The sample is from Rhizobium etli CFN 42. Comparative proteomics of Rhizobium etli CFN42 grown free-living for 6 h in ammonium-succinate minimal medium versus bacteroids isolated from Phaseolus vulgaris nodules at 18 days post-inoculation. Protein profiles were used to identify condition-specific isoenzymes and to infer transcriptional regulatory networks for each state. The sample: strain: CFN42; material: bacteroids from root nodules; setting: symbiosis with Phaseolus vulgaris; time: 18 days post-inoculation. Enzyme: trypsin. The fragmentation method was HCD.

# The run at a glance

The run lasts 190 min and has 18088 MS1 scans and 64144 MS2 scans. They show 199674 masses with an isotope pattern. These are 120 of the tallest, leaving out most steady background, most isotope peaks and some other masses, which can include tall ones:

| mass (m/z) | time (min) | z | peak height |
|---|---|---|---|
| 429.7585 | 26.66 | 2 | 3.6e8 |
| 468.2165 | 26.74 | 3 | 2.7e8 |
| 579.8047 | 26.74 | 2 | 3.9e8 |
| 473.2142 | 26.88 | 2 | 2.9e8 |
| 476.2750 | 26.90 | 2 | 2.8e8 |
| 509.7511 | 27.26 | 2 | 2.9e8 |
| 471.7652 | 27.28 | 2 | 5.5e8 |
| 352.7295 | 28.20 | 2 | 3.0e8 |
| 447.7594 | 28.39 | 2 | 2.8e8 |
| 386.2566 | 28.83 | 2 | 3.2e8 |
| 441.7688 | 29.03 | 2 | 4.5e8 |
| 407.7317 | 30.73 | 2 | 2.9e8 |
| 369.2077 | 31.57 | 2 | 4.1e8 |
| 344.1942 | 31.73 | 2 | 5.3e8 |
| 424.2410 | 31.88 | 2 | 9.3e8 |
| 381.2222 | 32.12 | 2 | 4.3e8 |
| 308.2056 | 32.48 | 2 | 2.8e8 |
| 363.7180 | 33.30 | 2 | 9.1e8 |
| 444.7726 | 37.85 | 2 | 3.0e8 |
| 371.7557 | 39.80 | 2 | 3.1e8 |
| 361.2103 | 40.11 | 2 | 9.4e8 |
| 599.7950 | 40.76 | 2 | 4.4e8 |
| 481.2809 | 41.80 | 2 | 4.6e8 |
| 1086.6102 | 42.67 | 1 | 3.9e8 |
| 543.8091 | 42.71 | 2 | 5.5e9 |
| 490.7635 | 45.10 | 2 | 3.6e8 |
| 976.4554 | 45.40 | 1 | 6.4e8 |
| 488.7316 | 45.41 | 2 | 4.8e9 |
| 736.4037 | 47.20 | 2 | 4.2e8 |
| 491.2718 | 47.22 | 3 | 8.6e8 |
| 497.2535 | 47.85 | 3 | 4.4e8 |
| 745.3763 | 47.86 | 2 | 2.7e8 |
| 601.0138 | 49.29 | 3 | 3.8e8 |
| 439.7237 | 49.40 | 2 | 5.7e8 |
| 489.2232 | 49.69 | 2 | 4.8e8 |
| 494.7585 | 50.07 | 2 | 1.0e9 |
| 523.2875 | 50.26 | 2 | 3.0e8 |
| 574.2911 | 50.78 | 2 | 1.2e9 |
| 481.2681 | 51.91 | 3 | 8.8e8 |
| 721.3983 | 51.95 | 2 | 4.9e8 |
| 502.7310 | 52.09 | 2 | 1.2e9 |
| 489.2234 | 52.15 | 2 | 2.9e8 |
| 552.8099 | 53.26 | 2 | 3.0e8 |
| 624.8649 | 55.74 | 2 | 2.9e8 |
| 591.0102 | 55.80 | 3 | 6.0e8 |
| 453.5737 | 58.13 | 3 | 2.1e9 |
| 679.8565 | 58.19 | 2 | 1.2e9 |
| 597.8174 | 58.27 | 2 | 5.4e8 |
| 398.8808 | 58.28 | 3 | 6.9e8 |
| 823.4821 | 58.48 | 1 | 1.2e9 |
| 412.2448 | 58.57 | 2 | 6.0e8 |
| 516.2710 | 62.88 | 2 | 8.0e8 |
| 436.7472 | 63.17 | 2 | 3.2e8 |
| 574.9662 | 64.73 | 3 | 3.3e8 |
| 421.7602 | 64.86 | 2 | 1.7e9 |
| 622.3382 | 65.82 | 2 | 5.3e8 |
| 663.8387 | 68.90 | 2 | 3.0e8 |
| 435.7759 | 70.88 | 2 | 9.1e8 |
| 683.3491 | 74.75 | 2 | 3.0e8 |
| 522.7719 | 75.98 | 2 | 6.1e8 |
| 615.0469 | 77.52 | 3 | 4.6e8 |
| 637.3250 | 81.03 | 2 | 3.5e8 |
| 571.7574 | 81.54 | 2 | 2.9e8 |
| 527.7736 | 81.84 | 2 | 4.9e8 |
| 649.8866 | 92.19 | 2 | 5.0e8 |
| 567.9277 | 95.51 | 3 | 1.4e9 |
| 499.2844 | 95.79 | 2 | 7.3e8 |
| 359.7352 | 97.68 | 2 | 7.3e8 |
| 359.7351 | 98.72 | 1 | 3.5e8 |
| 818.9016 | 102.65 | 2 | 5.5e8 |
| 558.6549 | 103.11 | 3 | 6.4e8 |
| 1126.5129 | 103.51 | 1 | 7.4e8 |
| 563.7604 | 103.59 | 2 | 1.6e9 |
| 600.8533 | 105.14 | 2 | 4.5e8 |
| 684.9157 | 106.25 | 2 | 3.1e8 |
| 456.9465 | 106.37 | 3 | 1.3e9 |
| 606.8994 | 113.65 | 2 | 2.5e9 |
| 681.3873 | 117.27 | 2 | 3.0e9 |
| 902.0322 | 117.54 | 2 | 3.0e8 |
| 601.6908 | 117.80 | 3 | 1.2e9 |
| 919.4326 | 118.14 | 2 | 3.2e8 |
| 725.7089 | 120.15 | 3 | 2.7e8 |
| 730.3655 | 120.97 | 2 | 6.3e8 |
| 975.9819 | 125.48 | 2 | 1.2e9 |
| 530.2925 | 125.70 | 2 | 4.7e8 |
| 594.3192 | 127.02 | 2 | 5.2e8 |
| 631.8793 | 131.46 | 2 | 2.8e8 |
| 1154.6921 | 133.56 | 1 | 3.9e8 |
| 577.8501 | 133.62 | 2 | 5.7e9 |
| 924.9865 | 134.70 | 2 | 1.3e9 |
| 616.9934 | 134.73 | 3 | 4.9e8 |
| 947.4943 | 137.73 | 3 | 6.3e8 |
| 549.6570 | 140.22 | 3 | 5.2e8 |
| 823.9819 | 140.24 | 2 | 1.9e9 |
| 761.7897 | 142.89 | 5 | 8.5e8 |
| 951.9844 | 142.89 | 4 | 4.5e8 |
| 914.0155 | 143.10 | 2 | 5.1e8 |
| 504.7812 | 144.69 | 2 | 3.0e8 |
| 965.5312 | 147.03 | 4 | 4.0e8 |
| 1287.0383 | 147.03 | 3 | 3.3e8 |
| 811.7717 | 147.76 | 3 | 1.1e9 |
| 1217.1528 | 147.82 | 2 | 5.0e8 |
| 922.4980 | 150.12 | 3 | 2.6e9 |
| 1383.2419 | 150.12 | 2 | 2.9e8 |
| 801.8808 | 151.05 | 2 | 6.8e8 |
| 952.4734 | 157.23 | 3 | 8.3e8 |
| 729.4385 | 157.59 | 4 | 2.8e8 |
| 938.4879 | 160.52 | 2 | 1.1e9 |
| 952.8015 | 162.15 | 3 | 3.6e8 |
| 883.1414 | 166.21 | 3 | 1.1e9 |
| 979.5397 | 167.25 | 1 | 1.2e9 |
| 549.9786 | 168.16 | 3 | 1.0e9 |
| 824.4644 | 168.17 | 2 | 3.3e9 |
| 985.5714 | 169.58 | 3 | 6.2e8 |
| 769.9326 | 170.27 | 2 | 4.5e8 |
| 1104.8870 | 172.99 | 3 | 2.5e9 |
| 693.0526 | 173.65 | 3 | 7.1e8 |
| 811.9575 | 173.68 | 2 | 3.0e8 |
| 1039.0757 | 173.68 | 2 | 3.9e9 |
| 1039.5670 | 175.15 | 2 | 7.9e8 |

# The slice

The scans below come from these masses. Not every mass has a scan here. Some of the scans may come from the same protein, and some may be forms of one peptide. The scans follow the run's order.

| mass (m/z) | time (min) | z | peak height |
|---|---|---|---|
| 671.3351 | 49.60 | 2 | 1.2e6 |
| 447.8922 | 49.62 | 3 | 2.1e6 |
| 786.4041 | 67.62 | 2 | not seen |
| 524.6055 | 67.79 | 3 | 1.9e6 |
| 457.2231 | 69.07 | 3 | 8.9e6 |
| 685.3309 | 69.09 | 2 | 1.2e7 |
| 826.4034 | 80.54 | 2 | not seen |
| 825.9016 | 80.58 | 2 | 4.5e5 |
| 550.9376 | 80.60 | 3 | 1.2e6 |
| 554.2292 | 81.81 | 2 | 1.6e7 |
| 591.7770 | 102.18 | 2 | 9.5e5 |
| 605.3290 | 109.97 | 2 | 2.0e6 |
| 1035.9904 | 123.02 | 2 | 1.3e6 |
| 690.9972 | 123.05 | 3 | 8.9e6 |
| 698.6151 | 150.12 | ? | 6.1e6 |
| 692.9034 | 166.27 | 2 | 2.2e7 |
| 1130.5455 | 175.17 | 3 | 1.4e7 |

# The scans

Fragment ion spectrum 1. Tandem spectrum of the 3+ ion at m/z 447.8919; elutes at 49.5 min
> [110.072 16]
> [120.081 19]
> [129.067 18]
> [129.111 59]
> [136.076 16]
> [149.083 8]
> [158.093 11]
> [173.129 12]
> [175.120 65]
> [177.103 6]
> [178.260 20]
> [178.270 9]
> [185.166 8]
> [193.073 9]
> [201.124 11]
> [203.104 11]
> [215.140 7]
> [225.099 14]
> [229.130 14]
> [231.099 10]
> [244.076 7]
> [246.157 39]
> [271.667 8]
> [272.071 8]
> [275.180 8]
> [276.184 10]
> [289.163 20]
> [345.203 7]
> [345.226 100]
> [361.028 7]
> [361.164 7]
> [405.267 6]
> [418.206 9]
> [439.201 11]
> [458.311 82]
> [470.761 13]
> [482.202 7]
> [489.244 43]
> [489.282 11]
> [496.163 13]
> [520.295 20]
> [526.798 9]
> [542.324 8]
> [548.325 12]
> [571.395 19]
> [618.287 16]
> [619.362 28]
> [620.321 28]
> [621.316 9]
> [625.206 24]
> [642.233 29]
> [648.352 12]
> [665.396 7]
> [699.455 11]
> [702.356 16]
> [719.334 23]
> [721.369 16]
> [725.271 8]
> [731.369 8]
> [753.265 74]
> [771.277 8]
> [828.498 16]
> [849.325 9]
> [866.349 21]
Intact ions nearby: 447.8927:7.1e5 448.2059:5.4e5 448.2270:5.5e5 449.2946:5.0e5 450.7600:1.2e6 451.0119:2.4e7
Putative peptide: EC(+57.02)SHEQLLVAR, very strong, 99%
Protein: Probable hemolysin protein (RHE_CH02715, Q2K6Q0)
Marked peaks: 175.12 -> y1 | 246.16 -> y2 | 345.23 -> y3 | 458.31 -> y4 | 571.40 -> y5 | 699.46 -> y6 | 828.50 -> y7 | 526.80 -> y9^2 | 771.28 -> b6 | 158.09 -> y1-NH3 | 229.13 -> y2-NH3 | 272.07 -> b2-H2O | 496.16 -> b4-H2O | 625.21 -> b5-H2O | 753.27 -> b6-H2O | 866.35 -> b7-H2O | 225.10 -> internal SH | 482.20 -> internal SHEQ | 110.07 -> imm. H

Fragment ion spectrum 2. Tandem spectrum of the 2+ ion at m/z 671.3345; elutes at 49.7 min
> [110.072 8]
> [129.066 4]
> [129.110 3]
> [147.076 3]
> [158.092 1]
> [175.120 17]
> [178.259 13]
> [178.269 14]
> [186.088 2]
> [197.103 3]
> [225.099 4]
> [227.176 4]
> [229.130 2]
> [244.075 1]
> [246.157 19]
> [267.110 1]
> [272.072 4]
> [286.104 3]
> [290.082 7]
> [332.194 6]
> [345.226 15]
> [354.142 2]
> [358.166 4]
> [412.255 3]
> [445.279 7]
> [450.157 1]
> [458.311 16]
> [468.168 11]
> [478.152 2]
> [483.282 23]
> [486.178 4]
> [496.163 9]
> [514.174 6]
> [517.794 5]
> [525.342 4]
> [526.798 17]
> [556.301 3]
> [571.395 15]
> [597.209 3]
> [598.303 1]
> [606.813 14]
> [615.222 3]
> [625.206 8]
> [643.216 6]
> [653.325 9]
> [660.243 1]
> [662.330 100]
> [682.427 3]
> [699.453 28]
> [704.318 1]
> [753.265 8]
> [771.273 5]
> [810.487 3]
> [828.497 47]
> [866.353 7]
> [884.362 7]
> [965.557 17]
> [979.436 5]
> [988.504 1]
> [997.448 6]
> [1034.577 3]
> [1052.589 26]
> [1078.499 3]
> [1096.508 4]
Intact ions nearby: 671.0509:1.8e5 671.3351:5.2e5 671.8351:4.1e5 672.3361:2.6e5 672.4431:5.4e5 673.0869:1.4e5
The same neutral mass as scan 1, at another charge and at about the same time. The peaks in common include that scan's y1, y2, y3, y4, y5, y6, y7 and y9^2.
Putative peptide: EC(+57.02)SHEQLLVAR, very strong, 99%
Protein: Probable hemolysin protein (RHE_CH02715, Q2K6Q0)
Marked peaks: 175.12 -> y1 | 246.16 -> y2 | 345.23 -> y3 | 458.31 -> y4 | 571.40 -> y5 | 699.45 -> y6 | 828.50 -> y7 | 965.56 -> y8 | 483.28 -> y8^2 | 1052.59 -> y9 | 526.80 -> y9^2 | 606.81 -> y10^2 | 290.08 -> b2 | 514.17 -> b4 | 643.22 -> b5 | 771.27 -> b6 | 884.36 -> b7 | 997.45 -> b8 | 1096.51 -> b9 | 158.09 -> y1-NH3 | 229.13 -> y2-NH3 | 682.43 -> y6-NH3 | 810.49 -> y7-H2O | 1034.58 -> y9-H2O | 517.79 -> y9-H2O^2 | 598.30 -> y10-NH3^2 | 272.07 -> b2-H2O | 496.16 -> b4-H2O | 625.21 -> b5-H2O | 753.27 -> b6-H2O | 866.35 -> b7-H2O | 979.44 -> b8-H2O | 1078.50 -> b9-H2O | 486.18 -> a4 | 615.22 -> a5 | 662.33 -> precursor-H2O^2 | 197.10 -> internal SH-CO | 225.10 -> internal SH | 227.18 -> internal LL | 267.11 -> internal HE | 354.14 -> internal SHE | 110.07 -> imm. H

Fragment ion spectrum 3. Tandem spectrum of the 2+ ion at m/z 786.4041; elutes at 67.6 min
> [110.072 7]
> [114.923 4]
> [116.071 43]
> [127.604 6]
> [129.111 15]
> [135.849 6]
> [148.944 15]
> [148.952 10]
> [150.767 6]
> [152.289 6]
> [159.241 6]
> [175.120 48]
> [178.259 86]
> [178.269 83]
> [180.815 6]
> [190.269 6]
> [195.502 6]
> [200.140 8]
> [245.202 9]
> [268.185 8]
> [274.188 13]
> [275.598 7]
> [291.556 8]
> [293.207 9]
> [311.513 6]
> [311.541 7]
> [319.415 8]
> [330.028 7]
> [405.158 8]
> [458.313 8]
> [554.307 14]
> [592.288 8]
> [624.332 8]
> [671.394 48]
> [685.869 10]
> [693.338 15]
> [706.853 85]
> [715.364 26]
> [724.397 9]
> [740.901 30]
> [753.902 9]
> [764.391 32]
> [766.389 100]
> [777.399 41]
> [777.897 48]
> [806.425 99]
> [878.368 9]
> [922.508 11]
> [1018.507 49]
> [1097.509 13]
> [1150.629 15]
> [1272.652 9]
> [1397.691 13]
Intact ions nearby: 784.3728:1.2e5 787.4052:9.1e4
Putative peptide: AAPGTRPDLTGLSC(+57.02)R, very strong, 99%
Protein: Hypothetical conserved protein (RHE_PE00045, Q2K039)
Marked peaks: 175.12 -> y1 | 592.29 -> y5 | 693.34 -> y6 | 806.43 -> y7 | 1018.51 -> y9 | 715.36 -> y13^2 | 554.31 -> b6 | 766.39 -> b8 | 1150.63 -> b12 | 1397.69 -> b14 | 405.16 -> y3-NH3 | 706.85 -> y13-NH3^2 | 777.40 -> precursor-H2O^2 | 777.90 -> precursor-NH3^2

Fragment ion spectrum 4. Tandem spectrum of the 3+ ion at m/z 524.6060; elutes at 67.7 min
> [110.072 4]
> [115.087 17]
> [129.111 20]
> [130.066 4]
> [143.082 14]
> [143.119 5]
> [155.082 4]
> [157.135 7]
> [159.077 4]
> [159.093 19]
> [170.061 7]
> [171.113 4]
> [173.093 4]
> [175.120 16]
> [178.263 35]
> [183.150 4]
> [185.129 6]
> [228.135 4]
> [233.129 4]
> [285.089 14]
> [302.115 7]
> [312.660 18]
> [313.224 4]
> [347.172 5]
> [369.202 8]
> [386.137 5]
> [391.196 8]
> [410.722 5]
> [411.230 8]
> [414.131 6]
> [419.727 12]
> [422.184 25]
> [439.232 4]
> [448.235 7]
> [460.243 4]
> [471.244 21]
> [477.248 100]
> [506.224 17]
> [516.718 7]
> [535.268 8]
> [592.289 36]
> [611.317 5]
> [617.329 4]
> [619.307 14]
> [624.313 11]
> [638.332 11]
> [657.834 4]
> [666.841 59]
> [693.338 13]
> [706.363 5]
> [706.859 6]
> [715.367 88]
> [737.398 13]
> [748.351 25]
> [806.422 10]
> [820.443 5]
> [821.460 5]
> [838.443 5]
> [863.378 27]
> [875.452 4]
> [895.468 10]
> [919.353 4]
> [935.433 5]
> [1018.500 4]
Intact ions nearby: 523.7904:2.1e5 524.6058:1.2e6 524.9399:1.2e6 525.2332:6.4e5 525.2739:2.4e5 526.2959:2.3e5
Same neutral mass as scan 3, in a different charge state and at about the same time. Recurring here: scan 3's y1, y5, y6, y7, y9 and y13^2.
Putative peptide: AAPGTRPDLTGLSC(+57.02)R, very strong, 99%
Protein: Hypothetical conserved protein (RHE_PE00045, Q2K039)
Marked peaks: 175.12 -> y1 | 422.18 -> y3 | 535.27 -> y4 | 592.29 -> y5 | 693.34 -> y6 | 347.17 -> y6^2 | 806.42 -> y7 | 1018.50 -> y9 | 638.33 -> y11^2 | 666.84 -> y12^2 | 715.37 -> y13^2 | 477.25 -> y13^3 | 143.08 -> b2 | 657.83 -> y12-H2O^2 | 706.36 -> y13-H2O^2 | 706.86 -> y13-NH3^2 | 115.09 -> a2 | 624.31 -> internal PGTRPD
Further peaks fit a co-eluting peptide: WDELDTDR [z=2] - 302.12 -> b2 | 391.20 -> y3 | 506.22 -> y4 | 619.31 -> y5 | 748.35 -> y6 | 863.38 -> y7

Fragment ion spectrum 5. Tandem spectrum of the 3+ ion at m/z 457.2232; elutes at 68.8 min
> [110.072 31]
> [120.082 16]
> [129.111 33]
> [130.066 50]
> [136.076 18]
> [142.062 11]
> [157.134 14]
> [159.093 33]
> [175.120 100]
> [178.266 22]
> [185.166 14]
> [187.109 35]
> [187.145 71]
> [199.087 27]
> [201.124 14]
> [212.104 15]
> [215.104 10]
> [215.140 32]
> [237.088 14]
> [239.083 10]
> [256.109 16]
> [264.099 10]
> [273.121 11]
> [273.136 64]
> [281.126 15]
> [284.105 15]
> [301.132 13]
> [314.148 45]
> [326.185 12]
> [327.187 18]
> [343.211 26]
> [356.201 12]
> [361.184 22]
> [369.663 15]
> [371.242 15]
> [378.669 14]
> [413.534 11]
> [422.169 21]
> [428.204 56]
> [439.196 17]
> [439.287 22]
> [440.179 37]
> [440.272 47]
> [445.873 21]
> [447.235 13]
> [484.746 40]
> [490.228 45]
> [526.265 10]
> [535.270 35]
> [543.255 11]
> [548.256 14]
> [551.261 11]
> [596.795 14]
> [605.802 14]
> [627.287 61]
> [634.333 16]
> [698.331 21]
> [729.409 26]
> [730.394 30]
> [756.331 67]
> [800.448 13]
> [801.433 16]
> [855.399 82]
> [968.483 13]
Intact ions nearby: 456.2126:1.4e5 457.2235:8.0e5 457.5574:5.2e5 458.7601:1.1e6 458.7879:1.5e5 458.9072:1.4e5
Putative peptide: NWTIVEHEADR, very strong, 99%
Protein: Aldose 1-epimerase (galM, Q2K308)
Marked peaks: 175.12 -> y1 | 361.18 -> y3 | 490.23 -> y4 | 627.29 -> y5 | 314.15 -> y5^2 | 756.33 -> y6 | 378.67 -> y6^2 | 855.40 -> y7 | 428.20 -> y7^2 | 968.48 -> y8 | 484.75 -> y8^2 | 535.27 -> y9^2 | 301.13 -> b2 | 273.12 -> y2-NH3 | 369.66 -> y6-H2O^2 | 526.27 -> y9-H2O^2 | 284.11 -> b2-NH3 | 273.14 -> a2 | 187.15 -> internal TI-CO | 215.14 -> internal TI | 110.07 -> imm. H | 159.09 -> imm. W

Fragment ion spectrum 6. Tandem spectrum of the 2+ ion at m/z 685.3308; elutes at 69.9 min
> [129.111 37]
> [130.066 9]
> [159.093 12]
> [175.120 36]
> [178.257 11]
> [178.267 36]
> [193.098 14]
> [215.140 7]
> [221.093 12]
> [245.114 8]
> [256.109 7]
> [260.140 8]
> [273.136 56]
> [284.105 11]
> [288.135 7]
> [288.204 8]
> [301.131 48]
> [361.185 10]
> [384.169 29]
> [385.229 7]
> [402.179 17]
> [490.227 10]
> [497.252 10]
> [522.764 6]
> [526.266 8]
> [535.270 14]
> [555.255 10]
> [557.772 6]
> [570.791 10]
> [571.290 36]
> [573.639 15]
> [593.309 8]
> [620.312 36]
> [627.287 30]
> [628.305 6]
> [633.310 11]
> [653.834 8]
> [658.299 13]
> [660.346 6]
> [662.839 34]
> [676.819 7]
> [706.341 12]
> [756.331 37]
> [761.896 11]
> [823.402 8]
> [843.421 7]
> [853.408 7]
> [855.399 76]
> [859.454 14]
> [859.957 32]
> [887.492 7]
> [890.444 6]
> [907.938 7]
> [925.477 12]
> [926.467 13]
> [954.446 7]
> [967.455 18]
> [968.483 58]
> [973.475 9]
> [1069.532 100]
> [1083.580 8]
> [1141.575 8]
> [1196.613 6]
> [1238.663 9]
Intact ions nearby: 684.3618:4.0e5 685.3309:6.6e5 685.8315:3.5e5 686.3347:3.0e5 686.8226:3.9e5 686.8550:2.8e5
The same neutral mass as scan 5, at another charge. The peaks in common include that scan's y1, y3, y4, y5, y6, y7, y8 and y9^2.
Putative peptide: NWTIVEHEADR, very strong, 99%
Protein: Aldose 1-epimerase (galM, Q2K308)
Marked peaks: 175.12 -> y1 | 361.19 -> y3 | 490.23 -> y4 | 627.29 -> y5 | 756.33 -> y6 | 855.40 -> y7 | 968.48 -> y8 | 1069.53 -> y9 | 535.27 -> y9^2 | 628.31 -> y10^2 | 301.13 -> b2 | 402.18 -> b3 | 526.27 -> y9-H2O^2 | 284.11 -> b2-NH3 | 384.17 -> b3-H2O | 497.25 -> b4-H2O | 273.14 -> a2 | 676.82 -> precursor-NH3^2 | 215.14 -> internal TI | 260.14 -> internal WT-CO | 288.14 -> internal WT | 159.09 -> imm. W

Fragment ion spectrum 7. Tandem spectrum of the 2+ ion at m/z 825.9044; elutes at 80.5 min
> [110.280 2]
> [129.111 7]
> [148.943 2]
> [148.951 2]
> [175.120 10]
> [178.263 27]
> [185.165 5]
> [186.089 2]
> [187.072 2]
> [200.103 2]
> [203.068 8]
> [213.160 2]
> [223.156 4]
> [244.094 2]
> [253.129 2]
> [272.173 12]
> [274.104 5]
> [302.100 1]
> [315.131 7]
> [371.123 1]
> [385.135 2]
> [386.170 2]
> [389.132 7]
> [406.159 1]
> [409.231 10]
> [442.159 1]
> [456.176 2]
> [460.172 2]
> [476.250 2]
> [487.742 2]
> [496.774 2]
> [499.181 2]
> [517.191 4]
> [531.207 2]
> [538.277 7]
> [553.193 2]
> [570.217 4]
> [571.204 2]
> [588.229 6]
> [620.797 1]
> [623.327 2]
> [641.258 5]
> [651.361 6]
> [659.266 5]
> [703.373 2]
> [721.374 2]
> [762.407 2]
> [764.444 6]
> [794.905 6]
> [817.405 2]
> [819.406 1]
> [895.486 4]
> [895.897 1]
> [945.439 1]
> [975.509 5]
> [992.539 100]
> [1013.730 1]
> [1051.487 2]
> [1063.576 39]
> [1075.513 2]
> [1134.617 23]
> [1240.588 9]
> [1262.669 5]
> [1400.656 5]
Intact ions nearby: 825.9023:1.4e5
Putative peptide: SDADQAAPMLIEHPR, very strong, 99%
Protein: Hypothetical conserved protein (RHE_PF00244, Q2JZ52)
Marked peaks: 175.12 -> y1 | 272.17 -> y2 | 409.23 -> y3 | 538.28 -> y4 | 651.36 -> y5 | 764.44 -> y6 | 895.49 -> y7 | 992.54 -> y8 | 496.77 -> y8^2 | 1063.58 -> y9 | 1134.62 -> y10 | 1262.67 -> y11 | 203.07 -> b2 | 274.10 -> b3 | 389.13 -> b4 | 517.19 -> b5 | 588.23 -> b6 | 659.27 -> b7 | 975.51 -> y8-NH3 | 623.33 -> y11-NH3^2 | 371.12 -> b4-H2O | 499.18 -> b5-H2O | 570.22 -> b6-H2O | 571.20 -> b6-NH3 | 641.26 -> b7-H2O | 187.07 -> internal DA | 200.10 -> internal QA | 244.09 -> internal DQ | 302.10 -> internal DAD | 315.13 -> internal ADQ | 386.17 -> internal ADQA | 721.37 -> internal PMLIEH

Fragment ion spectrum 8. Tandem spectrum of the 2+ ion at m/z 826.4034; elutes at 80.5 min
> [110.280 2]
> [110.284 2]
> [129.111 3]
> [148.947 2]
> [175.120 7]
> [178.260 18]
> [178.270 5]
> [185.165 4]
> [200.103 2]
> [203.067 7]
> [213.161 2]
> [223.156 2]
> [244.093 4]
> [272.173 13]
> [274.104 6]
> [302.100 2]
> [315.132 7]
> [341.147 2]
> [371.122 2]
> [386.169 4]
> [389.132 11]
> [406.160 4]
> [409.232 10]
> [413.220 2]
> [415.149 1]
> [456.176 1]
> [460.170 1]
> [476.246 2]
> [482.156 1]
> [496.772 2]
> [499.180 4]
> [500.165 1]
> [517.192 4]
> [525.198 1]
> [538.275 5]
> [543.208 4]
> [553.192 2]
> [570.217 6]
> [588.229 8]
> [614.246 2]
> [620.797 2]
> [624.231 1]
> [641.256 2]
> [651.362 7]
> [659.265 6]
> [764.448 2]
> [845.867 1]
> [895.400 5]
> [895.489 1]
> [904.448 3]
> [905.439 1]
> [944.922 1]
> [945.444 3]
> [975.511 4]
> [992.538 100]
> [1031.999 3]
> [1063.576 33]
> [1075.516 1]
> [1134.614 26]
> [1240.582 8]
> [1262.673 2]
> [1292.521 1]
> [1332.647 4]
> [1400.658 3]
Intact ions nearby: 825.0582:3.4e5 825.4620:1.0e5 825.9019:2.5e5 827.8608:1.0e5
Putative peptide: SDADQAAPMLIEHPR picked at isotope +1, very strong, 99%
Protein: Hypothetical conserved protein (RHE_PF00244, Q2JZ52)
Marked peaks: 175.12 -> y1 | 272.17 -> y2 | 409.23 -> y3 | 538.28 -> y4 | 651.36 -> y5 | 764.45 -> y6 | 895.49 -> y7 | 992.54 -> y8 | 496.77 -> y8^2 | 1063.58 -> y9 | 1134.61 -> y10 | 1262.67 -> y11 | 203.07 -> b2 | 274.10 -> b3 | 389.13 -> b4 | 517.19 -> b5 | 588.23 -> b6 | 659.27 -> b7 | 975.51 -> y8-NH3 | 371.12 -> b4-H2O | 499.18 -> b5-H2O | 500.17 -> b5-NH3 | 570.22 -> b6-H2O | 641.26 -> b7-H2O | 200.10 -> internal QA | 244.09 -> internal DQ | 302.10 -> internal DAD | 315.13 -> internal ADQ | 386.17 -> internal ADQA

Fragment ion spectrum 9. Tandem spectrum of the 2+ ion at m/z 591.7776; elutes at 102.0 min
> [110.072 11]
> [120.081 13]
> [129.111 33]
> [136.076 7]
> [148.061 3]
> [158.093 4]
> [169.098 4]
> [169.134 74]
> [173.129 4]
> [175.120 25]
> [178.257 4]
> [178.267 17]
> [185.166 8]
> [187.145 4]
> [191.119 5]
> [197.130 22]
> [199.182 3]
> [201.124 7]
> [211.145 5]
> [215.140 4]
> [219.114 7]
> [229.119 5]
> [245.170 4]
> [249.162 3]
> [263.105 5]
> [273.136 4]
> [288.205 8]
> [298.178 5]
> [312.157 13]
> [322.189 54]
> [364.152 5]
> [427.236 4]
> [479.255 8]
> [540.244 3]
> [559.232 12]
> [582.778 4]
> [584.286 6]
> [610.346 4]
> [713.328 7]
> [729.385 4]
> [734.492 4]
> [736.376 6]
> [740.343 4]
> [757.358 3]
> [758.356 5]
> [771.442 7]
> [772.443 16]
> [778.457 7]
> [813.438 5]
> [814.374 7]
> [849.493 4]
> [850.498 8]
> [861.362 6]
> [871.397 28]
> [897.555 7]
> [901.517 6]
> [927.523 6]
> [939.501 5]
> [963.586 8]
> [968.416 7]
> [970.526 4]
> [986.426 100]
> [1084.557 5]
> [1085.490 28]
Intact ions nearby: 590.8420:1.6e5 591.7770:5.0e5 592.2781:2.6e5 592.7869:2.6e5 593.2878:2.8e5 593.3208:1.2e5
Putative peptide: PVDGTEFDFR, very strong, 99%
Protein: Aldose 1-epimerase (galM, Q2K308)
Marked peaks: 175.12 -> y1 | 322.19 -> y2 | 584.29 -> y4 | 713.33 -> y5 | 814.37 -> y6 | 871.40 -> y7 | 986.43 -> y8 | 1085.49 -> y9 | 197.13 -> b2 | 312.16 -> b3 | 861.36 -> b8 | 158.09 -> y1-NH3 | 968.42 -> y8-H2O | 169.13 -> a2 | 582.78 -> precursor-H2O^2 | 263.11 -> internal FD | 120.08 -> imm. F

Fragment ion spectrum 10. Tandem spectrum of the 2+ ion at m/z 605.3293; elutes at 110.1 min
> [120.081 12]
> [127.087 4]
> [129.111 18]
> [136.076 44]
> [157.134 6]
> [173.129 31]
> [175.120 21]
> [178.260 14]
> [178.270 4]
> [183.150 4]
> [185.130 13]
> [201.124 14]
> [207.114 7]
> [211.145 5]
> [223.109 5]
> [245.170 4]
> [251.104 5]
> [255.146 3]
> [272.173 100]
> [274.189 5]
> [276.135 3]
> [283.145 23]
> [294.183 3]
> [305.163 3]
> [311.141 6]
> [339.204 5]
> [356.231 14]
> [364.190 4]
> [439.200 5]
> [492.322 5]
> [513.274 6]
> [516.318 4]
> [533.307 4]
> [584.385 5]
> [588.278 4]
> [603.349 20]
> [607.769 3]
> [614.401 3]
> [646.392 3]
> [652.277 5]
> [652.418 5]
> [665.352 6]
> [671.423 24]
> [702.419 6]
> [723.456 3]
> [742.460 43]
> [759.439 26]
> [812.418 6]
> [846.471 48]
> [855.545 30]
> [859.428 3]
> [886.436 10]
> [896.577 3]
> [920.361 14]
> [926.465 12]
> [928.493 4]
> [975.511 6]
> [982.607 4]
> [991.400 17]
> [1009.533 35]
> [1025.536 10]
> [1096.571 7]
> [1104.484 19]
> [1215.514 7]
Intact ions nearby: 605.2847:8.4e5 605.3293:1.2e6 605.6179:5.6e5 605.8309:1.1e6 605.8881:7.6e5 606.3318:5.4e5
Putative peptide: SLYSGVSLEVR, very strong, 99%
Protein: Aldose 1-epimerase (galM, Q2K308)
Marked peaks: 175.12 -> y1 | 274.19 -> y2 | 516.32 -> y4 | 603.35 -> y5 | 702.42 -> y6 | 759.44 -> y7 | 846.47 -> y8 | 1009.53 -> y9 | 201.12 -> b2 | 364.19 -> b3 | 173.13 -> a2 | 136.08 -> imm. Y

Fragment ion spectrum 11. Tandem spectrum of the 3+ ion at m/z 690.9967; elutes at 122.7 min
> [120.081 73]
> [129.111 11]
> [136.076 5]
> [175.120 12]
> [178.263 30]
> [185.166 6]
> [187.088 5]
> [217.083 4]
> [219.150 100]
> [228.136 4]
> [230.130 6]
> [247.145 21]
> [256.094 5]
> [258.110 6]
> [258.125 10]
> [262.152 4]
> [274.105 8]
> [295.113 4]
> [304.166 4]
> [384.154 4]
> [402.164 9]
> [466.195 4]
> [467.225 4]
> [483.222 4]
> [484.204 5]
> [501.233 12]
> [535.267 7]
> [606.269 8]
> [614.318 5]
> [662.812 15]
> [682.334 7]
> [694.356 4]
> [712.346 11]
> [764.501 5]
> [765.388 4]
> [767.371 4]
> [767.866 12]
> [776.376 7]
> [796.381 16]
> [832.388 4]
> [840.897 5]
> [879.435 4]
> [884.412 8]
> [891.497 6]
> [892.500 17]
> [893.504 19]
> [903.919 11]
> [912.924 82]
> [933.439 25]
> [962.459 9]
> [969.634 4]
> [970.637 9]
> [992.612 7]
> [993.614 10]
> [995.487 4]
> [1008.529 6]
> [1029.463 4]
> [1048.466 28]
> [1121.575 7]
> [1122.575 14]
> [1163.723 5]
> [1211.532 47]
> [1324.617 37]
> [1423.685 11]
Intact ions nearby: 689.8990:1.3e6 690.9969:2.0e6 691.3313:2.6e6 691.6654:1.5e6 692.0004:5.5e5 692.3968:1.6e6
Putative peptide: FVGSEQVLYDHNFC(+57.02)LSR, very strong, 99%
Protein: Aldose 1-epimerase (galM, Q2K308)
Marked peaks: 175.12 -> y1 | 262.15 -> y2 | 535.27 -> y4 | 682.33 -> y5 | 796.38 -> y6 | 933.44 -> y7 | 467.23 -> y7^2 | 1048.47 -> y8 | 1211.53 -> y9 | 606.27 -> y9^2 | 1324.62 -> y10 | 662.81 -> y10^2 | 1423.69 -> y11 | 712.35 -> y11^2 | 776.38 -> y12^2 | 840.90 -> y13^2 | 884.41 -> y14^2 | 912.92 -> y15^2 | 962.46 -> y16^2 | 247.15 -> b2 | 304.17 -> b3 | 767.37 -> y12-H2O^2 | 767.87 -> y12-NH3^2 | 832.39 -> y13-NH3^2 | 903.92 -> y15-H2O^2 | 219.15 -> a2 | 217.08 -> internal SE | 228.14 -> internal QV | 256.09 -> internal GSE-H2O | 258.11 -> internal EQ | 274.11 -> internal GSE | 402.16 -> internal GSEQ | 120.08 -> imm. F | 136.08 -> imm. Y

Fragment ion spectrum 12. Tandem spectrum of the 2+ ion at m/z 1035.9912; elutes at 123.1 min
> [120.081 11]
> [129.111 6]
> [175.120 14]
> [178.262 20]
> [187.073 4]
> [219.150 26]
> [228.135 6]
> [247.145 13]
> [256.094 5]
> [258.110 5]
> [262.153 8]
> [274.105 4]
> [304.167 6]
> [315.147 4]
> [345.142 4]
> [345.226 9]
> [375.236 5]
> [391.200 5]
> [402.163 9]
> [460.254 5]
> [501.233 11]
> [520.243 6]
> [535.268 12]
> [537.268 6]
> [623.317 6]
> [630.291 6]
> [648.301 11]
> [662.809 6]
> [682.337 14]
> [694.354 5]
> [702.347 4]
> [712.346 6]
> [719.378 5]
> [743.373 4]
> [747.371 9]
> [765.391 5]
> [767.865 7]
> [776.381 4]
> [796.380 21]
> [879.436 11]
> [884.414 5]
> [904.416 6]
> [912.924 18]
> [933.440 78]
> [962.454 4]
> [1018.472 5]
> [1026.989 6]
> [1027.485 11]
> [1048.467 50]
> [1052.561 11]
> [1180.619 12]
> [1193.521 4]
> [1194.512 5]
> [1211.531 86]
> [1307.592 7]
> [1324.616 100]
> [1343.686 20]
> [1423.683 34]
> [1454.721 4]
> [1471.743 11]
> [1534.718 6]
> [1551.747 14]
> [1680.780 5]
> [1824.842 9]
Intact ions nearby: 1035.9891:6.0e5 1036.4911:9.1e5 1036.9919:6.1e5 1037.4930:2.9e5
Same neutral mass as scan 11, in a different charge state and at about the same time. Shared peaks include that scan's y10, y10^2, y11, y11^2, y12^2, y14^2, y15^2 and y16^2.
Putative peptide: FVGSEQVLYDHNFC(+57.02)LSR, very strong, 99%
Protein: Aldose 1-epimerase (galM, Q2K308)
Marked peaks: 175.12 -> y1 | 262.15 -> y2 | 375.24 -> y3 | 535.27 -> y4 | 682.34 -> y5 | 796.38 -> y6 | 933.44 -> y7 | 1048.47 -> y8 | 1211.53 -> y9 | 1324.62 -> y10 | 662.81 -> y10^2 | 1423.68 -> y11 | 712.35 -> y11^2 | 1551.75 -> y12 | 776.38 -> y12^2 | 1680.78 -> y13 | 884.41 -> y14^2 | 1824.84 -> y15 | 912.92 -> y15^2 | 962.45 -> y16^2 | 247.15 -> b2 | 304.17 -> b3 | 391.20 -> b4 | 520.24 -> b5 | 648.30 -> b6 | 747.37 -> b7 | 1193.52 -> y9-H2O | 1194.51 -> y9-NH3 | 1307.59 -> y10-NH3 | 1534.72 -> y12-NH3 | 767.87 -> y12-NH3^2 | 904.42 -> y15-NH3^2 | 630.29 -> b6-H2O | 219.15 -> a2 | 719.38 -> a7 | 1026.99 -> precursor-H2O^2 | 1027.49 -> precursor-NH3^2 | 228.14 -> internal QV | 256.09 -> internal GSE-H2O | 258.11 -> internal EQ | 274.11 -> internal GSE | 345.14 -> internal SEQ | 402.16 -> internal GSEQ | 120.08 -> imm. F

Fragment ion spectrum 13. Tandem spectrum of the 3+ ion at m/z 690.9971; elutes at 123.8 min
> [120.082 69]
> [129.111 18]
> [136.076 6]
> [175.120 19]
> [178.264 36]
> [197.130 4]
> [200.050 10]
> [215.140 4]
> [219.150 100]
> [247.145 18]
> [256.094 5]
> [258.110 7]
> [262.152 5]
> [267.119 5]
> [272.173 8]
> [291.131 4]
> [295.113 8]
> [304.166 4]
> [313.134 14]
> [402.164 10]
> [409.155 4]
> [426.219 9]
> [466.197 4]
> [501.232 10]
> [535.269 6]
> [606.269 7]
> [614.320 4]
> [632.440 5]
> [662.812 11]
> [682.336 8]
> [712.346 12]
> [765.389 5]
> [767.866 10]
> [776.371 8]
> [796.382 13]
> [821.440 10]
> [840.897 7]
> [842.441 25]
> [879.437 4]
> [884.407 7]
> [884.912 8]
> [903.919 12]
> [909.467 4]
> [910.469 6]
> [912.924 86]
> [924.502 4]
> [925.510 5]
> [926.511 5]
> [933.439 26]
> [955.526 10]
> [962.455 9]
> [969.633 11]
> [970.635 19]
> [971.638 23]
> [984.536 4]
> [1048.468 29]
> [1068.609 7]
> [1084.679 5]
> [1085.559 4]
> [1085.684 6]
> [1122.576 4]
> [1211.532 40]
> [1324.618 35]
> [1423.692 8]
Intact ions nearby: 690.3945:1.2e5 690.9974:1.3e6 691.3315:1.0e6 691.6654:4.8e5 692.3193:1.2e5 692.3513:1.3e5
Same precursor as scan 11. The peaks in common include scan 11's y10^2, y11, y11^2, y12^2, y13^2, y14^2, y15^2 and y16^2.
Putative peptide: FVGSEQVLYDHNFC(+57.02)LSR, very strong, 99%
Protein: Aldose 1-epimerase (galM, Q2K308)
Marked peaks: 175.12 -> y1 | 262.15 -> y2 | 535.27 -> y4 | 682.34 -> y5 | 796.38 -> y6 | 933.44 -> y7 | 1048.47 -> y8 | 1211.53 -> y9 | 606.27 -> y9^2 | 1324.62 -> y10 | 662.81 -> y10^2 | 1423.69 -> y11 | 712.35 -> y11^2 | 776.37 -> y12^2 | 840.90 -> y13^2 | 884.41 -> y14^2 | 912.92 -> y15^2 | 962.46 -> y16^2 | 247.15 -> b2 | 304.17 -> b3 | 767.87 -> y12-NH3^2 | 903.92 -> y15-H2O^2 | 842.44 -> b8-H2O | 219.15 -> a2 | 258.11 -> internal EQ | 402.16 -> internal GSEQ | 120.08 -> imm. F | 136.08 -> imm. Y | 884.91 -> y14^2 iso1

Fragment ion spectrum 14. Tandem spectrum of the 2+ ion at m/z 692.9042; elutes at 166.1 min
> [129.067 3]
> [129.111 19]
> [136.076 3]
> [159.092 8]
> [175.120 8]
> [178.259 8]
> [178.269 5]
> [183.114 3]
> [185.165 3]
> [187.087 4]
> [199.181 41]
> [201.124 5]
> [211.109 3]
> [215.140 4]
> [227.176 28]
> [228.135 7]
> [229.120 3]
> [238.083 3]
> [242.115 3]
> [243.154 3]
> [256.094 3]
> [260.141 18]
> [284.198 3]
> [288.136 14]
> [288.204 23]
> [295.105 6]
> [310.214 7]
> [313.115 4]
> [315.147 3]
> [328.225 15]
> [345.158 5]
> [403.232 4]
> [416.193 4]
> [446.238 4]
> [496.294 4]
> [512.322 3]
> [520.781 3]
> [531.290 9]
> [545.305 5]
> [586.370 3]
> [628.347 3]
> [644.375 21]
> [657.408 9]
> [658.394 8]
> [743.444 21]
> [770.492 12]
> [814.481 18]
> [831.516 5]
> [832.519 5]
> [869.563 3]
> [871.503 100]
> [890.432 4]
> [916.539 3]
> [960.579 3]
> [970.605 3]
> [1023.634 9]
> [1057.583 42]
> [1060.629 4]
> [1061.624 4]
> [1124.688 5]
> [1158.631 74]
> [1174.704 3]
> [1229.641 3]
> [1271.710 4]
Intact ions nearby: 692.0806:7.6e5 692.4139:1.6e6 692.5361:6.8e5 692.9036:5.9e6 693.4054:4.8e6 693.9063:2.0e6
Putative peptide: IITWGAVIQDLR, very strong, 99%
Protein: Aldose 1-epimerase (galM, Q2K308)
Marked peaks: 175.12 -> y1 | 288.20 -> y2 | 403.23 -> y3 | 531.29 -> y4 | 644.38 -> y5 | 743.44 -> y6 | 814.48 -> y7 | 871.50 -> y8 | 1057.58 -> y9 | 1158.63 -> y10 | 1271.71 -> y11 | 227.18 -> b2 | 328.23 -> b3 | 520.78 -> y9-NH3^2 | 310.21 -> b3-H2O | 496.29 -> b4-H2O | 199.18 -> a2 | 129.07 -> internal GA | 201.12 -> internal DL-CO | 215.14 -> internal IT | 228.14 -> internal GAV | 229.12 -> internal DL | 260.14 -> internal TW-CO | 284.20 -> internal AVI | 288.14 -> internal TW | 315.15 -> internal WGA | 345.16 -> internal TWG | 416.19 -> internal TWGA | 159.09 -> imm. W

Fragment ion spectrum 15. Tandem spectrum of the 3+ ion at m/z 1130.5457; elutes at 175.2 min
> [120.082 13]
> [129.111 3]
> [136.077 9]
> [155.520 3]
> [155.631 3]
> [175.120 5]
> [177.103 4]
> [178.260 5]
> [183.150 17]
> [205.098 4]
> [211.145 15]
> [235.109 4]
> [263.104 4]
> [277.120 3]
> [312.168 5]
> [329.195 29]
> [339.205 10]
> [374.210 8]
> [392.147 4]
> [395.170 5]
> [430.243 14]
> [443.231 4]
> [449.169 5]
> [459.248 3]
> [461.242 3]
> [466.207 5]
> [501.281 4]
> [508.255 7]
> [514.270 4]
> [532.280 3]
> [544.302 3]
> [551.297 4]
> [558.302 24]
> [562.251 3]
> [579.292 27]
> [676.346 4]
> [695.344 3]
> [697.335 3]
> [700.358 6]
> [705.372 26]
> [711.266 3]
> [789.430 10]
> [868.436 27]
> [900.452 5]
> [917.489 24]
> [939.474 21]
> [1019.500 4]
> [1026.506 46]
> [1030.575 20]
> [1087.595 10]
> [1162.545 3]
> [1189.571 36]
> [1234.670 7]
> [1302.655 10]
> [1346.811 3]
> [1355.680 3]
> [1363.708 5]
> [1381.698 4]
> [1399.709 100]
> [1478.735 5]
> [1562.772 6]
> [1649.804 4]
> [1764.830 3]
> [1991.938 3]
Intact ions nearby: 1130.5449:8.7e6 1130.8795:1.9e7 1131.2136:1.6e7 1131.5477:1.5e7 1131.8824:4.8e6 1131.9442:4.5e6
Putative peptide: LAGHEAPLQLGFEDFDSYPLYSAYFGATPGR, very strong, 99%
Protein: Aldose 1-epimerase (galM, Q2K308)
Marked peaks: 175.12 -> y1 | 329.20 -> y3 | 430.24 -> y4 | 501.28 -> y5 | 558.30 -> y6 | 705.37 -> y7 | 868.44 -> y8 | 939.47 -> y9 | 1026.51 -> y10 | 1189.57 -> y11 | 1302.66 -> y12 | 1399.71 -> y13 | 700.36 -> y13^2 | 1562.77 -> y14 | 1649.80 -> y15 | 1764.83 -> y16 | 508.26 -> b5 | 579.29 -> b6 | 676.35 -> b7 | 789.43 -> b8 | 917.49 -> b9 | 459.25 -> b9^2 | 1030.58 -> b10 | 1087.60 -> b11 | 544.30 -> b11^2 | 1234.67 -> b12 | 1363.71 -> b13 | 1478.74 -> b14 | 312.17 -> y3-NH3 | 1381.70 -> y13-H2O | 551.30 -> a6 | 177.10 -> internal GF-CO | 183.15 -> internal PL-CO | 205.10 -> internal GF | 211.15 -> internal PL | 235.11 -> internal AY | 263.10 -> internal DF | 277.12 -> internal FE | 339.21 -> internal PLQ | 374.21 -> internal YPL | 392.15 -> internal FED | 395.17 -> internal AGHE | 449.17 -> internal GFED | 461.24 -> internal SYPL | 532.28 -> internal PLYSA | 695.34 -> internal PLYSAY | 120.08 -> imm. F | 136.08 -> imm. Y

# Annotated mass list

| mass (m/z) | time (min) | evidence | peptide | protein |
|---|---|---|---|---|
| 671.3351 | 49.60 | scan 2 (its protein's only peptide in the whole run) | EC(+57.02)SHEQLLVAR | Probable hemolysin protein (Q2K6Q0) (rests on one peptide) |
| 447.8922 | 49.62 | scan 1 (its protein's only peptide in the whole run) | EC(+57.02)SHEQLLVAR | Probable hemolysin protein (Q2K6Q0) (rests on one peptide) |
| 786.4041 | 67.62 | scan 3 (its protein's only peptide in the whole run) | AAPGTRPDLTGLSC(+57.02)R | Hypothetical conserved protein (Q2K039) (rests on one peptide) |
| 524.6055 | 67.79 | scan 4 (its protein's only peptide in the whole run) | AAPGTRPDLTGLSC(+57.02)R | Hypothetical conserved protein (Q2K039) (rests on one peptide) |
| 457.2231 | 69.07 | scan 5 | NWTIVEHEADR | galM |
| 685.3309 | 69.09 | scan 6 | NWTIVEHEADR | galM |
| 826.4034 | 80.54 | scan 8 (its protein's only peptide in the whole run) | SDADQAAPMLIEHPR picked at isotope +1 | Hypothetical conserved protein (Q2JZ52) (rests on one peptide) |
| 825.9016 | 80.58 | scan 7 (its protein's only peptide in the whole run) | SDADQAAPMLIEHPR | Hypothetical conserved protein (Q2JZ52) (rests on one peptide) |
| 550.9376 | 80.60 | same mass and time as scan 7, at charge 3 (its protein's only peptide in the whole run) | SDADQAAPMLIEHPR | Hypothetical conserved protein (Q2JZ52) (rests on one peptide) |
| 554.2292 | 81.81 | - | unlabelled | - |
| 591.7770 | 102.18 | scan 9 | PVDGTEFDFR | galM |
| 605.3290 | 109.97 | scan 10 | SLYSGVSLEVR | galM |
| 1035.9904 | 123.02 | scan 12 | FVGSEQVLYDHNFC(+57.02)LSR | galM |
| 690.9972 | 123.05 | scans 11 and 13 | FVGSEQVLYDHNFC(+57.02)LSR | galM |
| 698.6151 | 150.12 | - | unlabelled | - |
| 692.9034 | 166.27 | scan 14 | IITWGAVIQDLR | galM |
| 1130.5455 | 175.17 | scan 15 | LAGHEAPLQLGFEDFDSYPLYSAYFGATPGR | galM |

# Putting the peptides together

- Scans 5, 6, 9, 10, 11, 12, 13, 14 and 15: 6 peptides of Aldose 1-epimerase (galM, Q2K308). These scans cover residues 33-75, 115-125, 214-223, 231-247 and 260-270 of its 340 residues.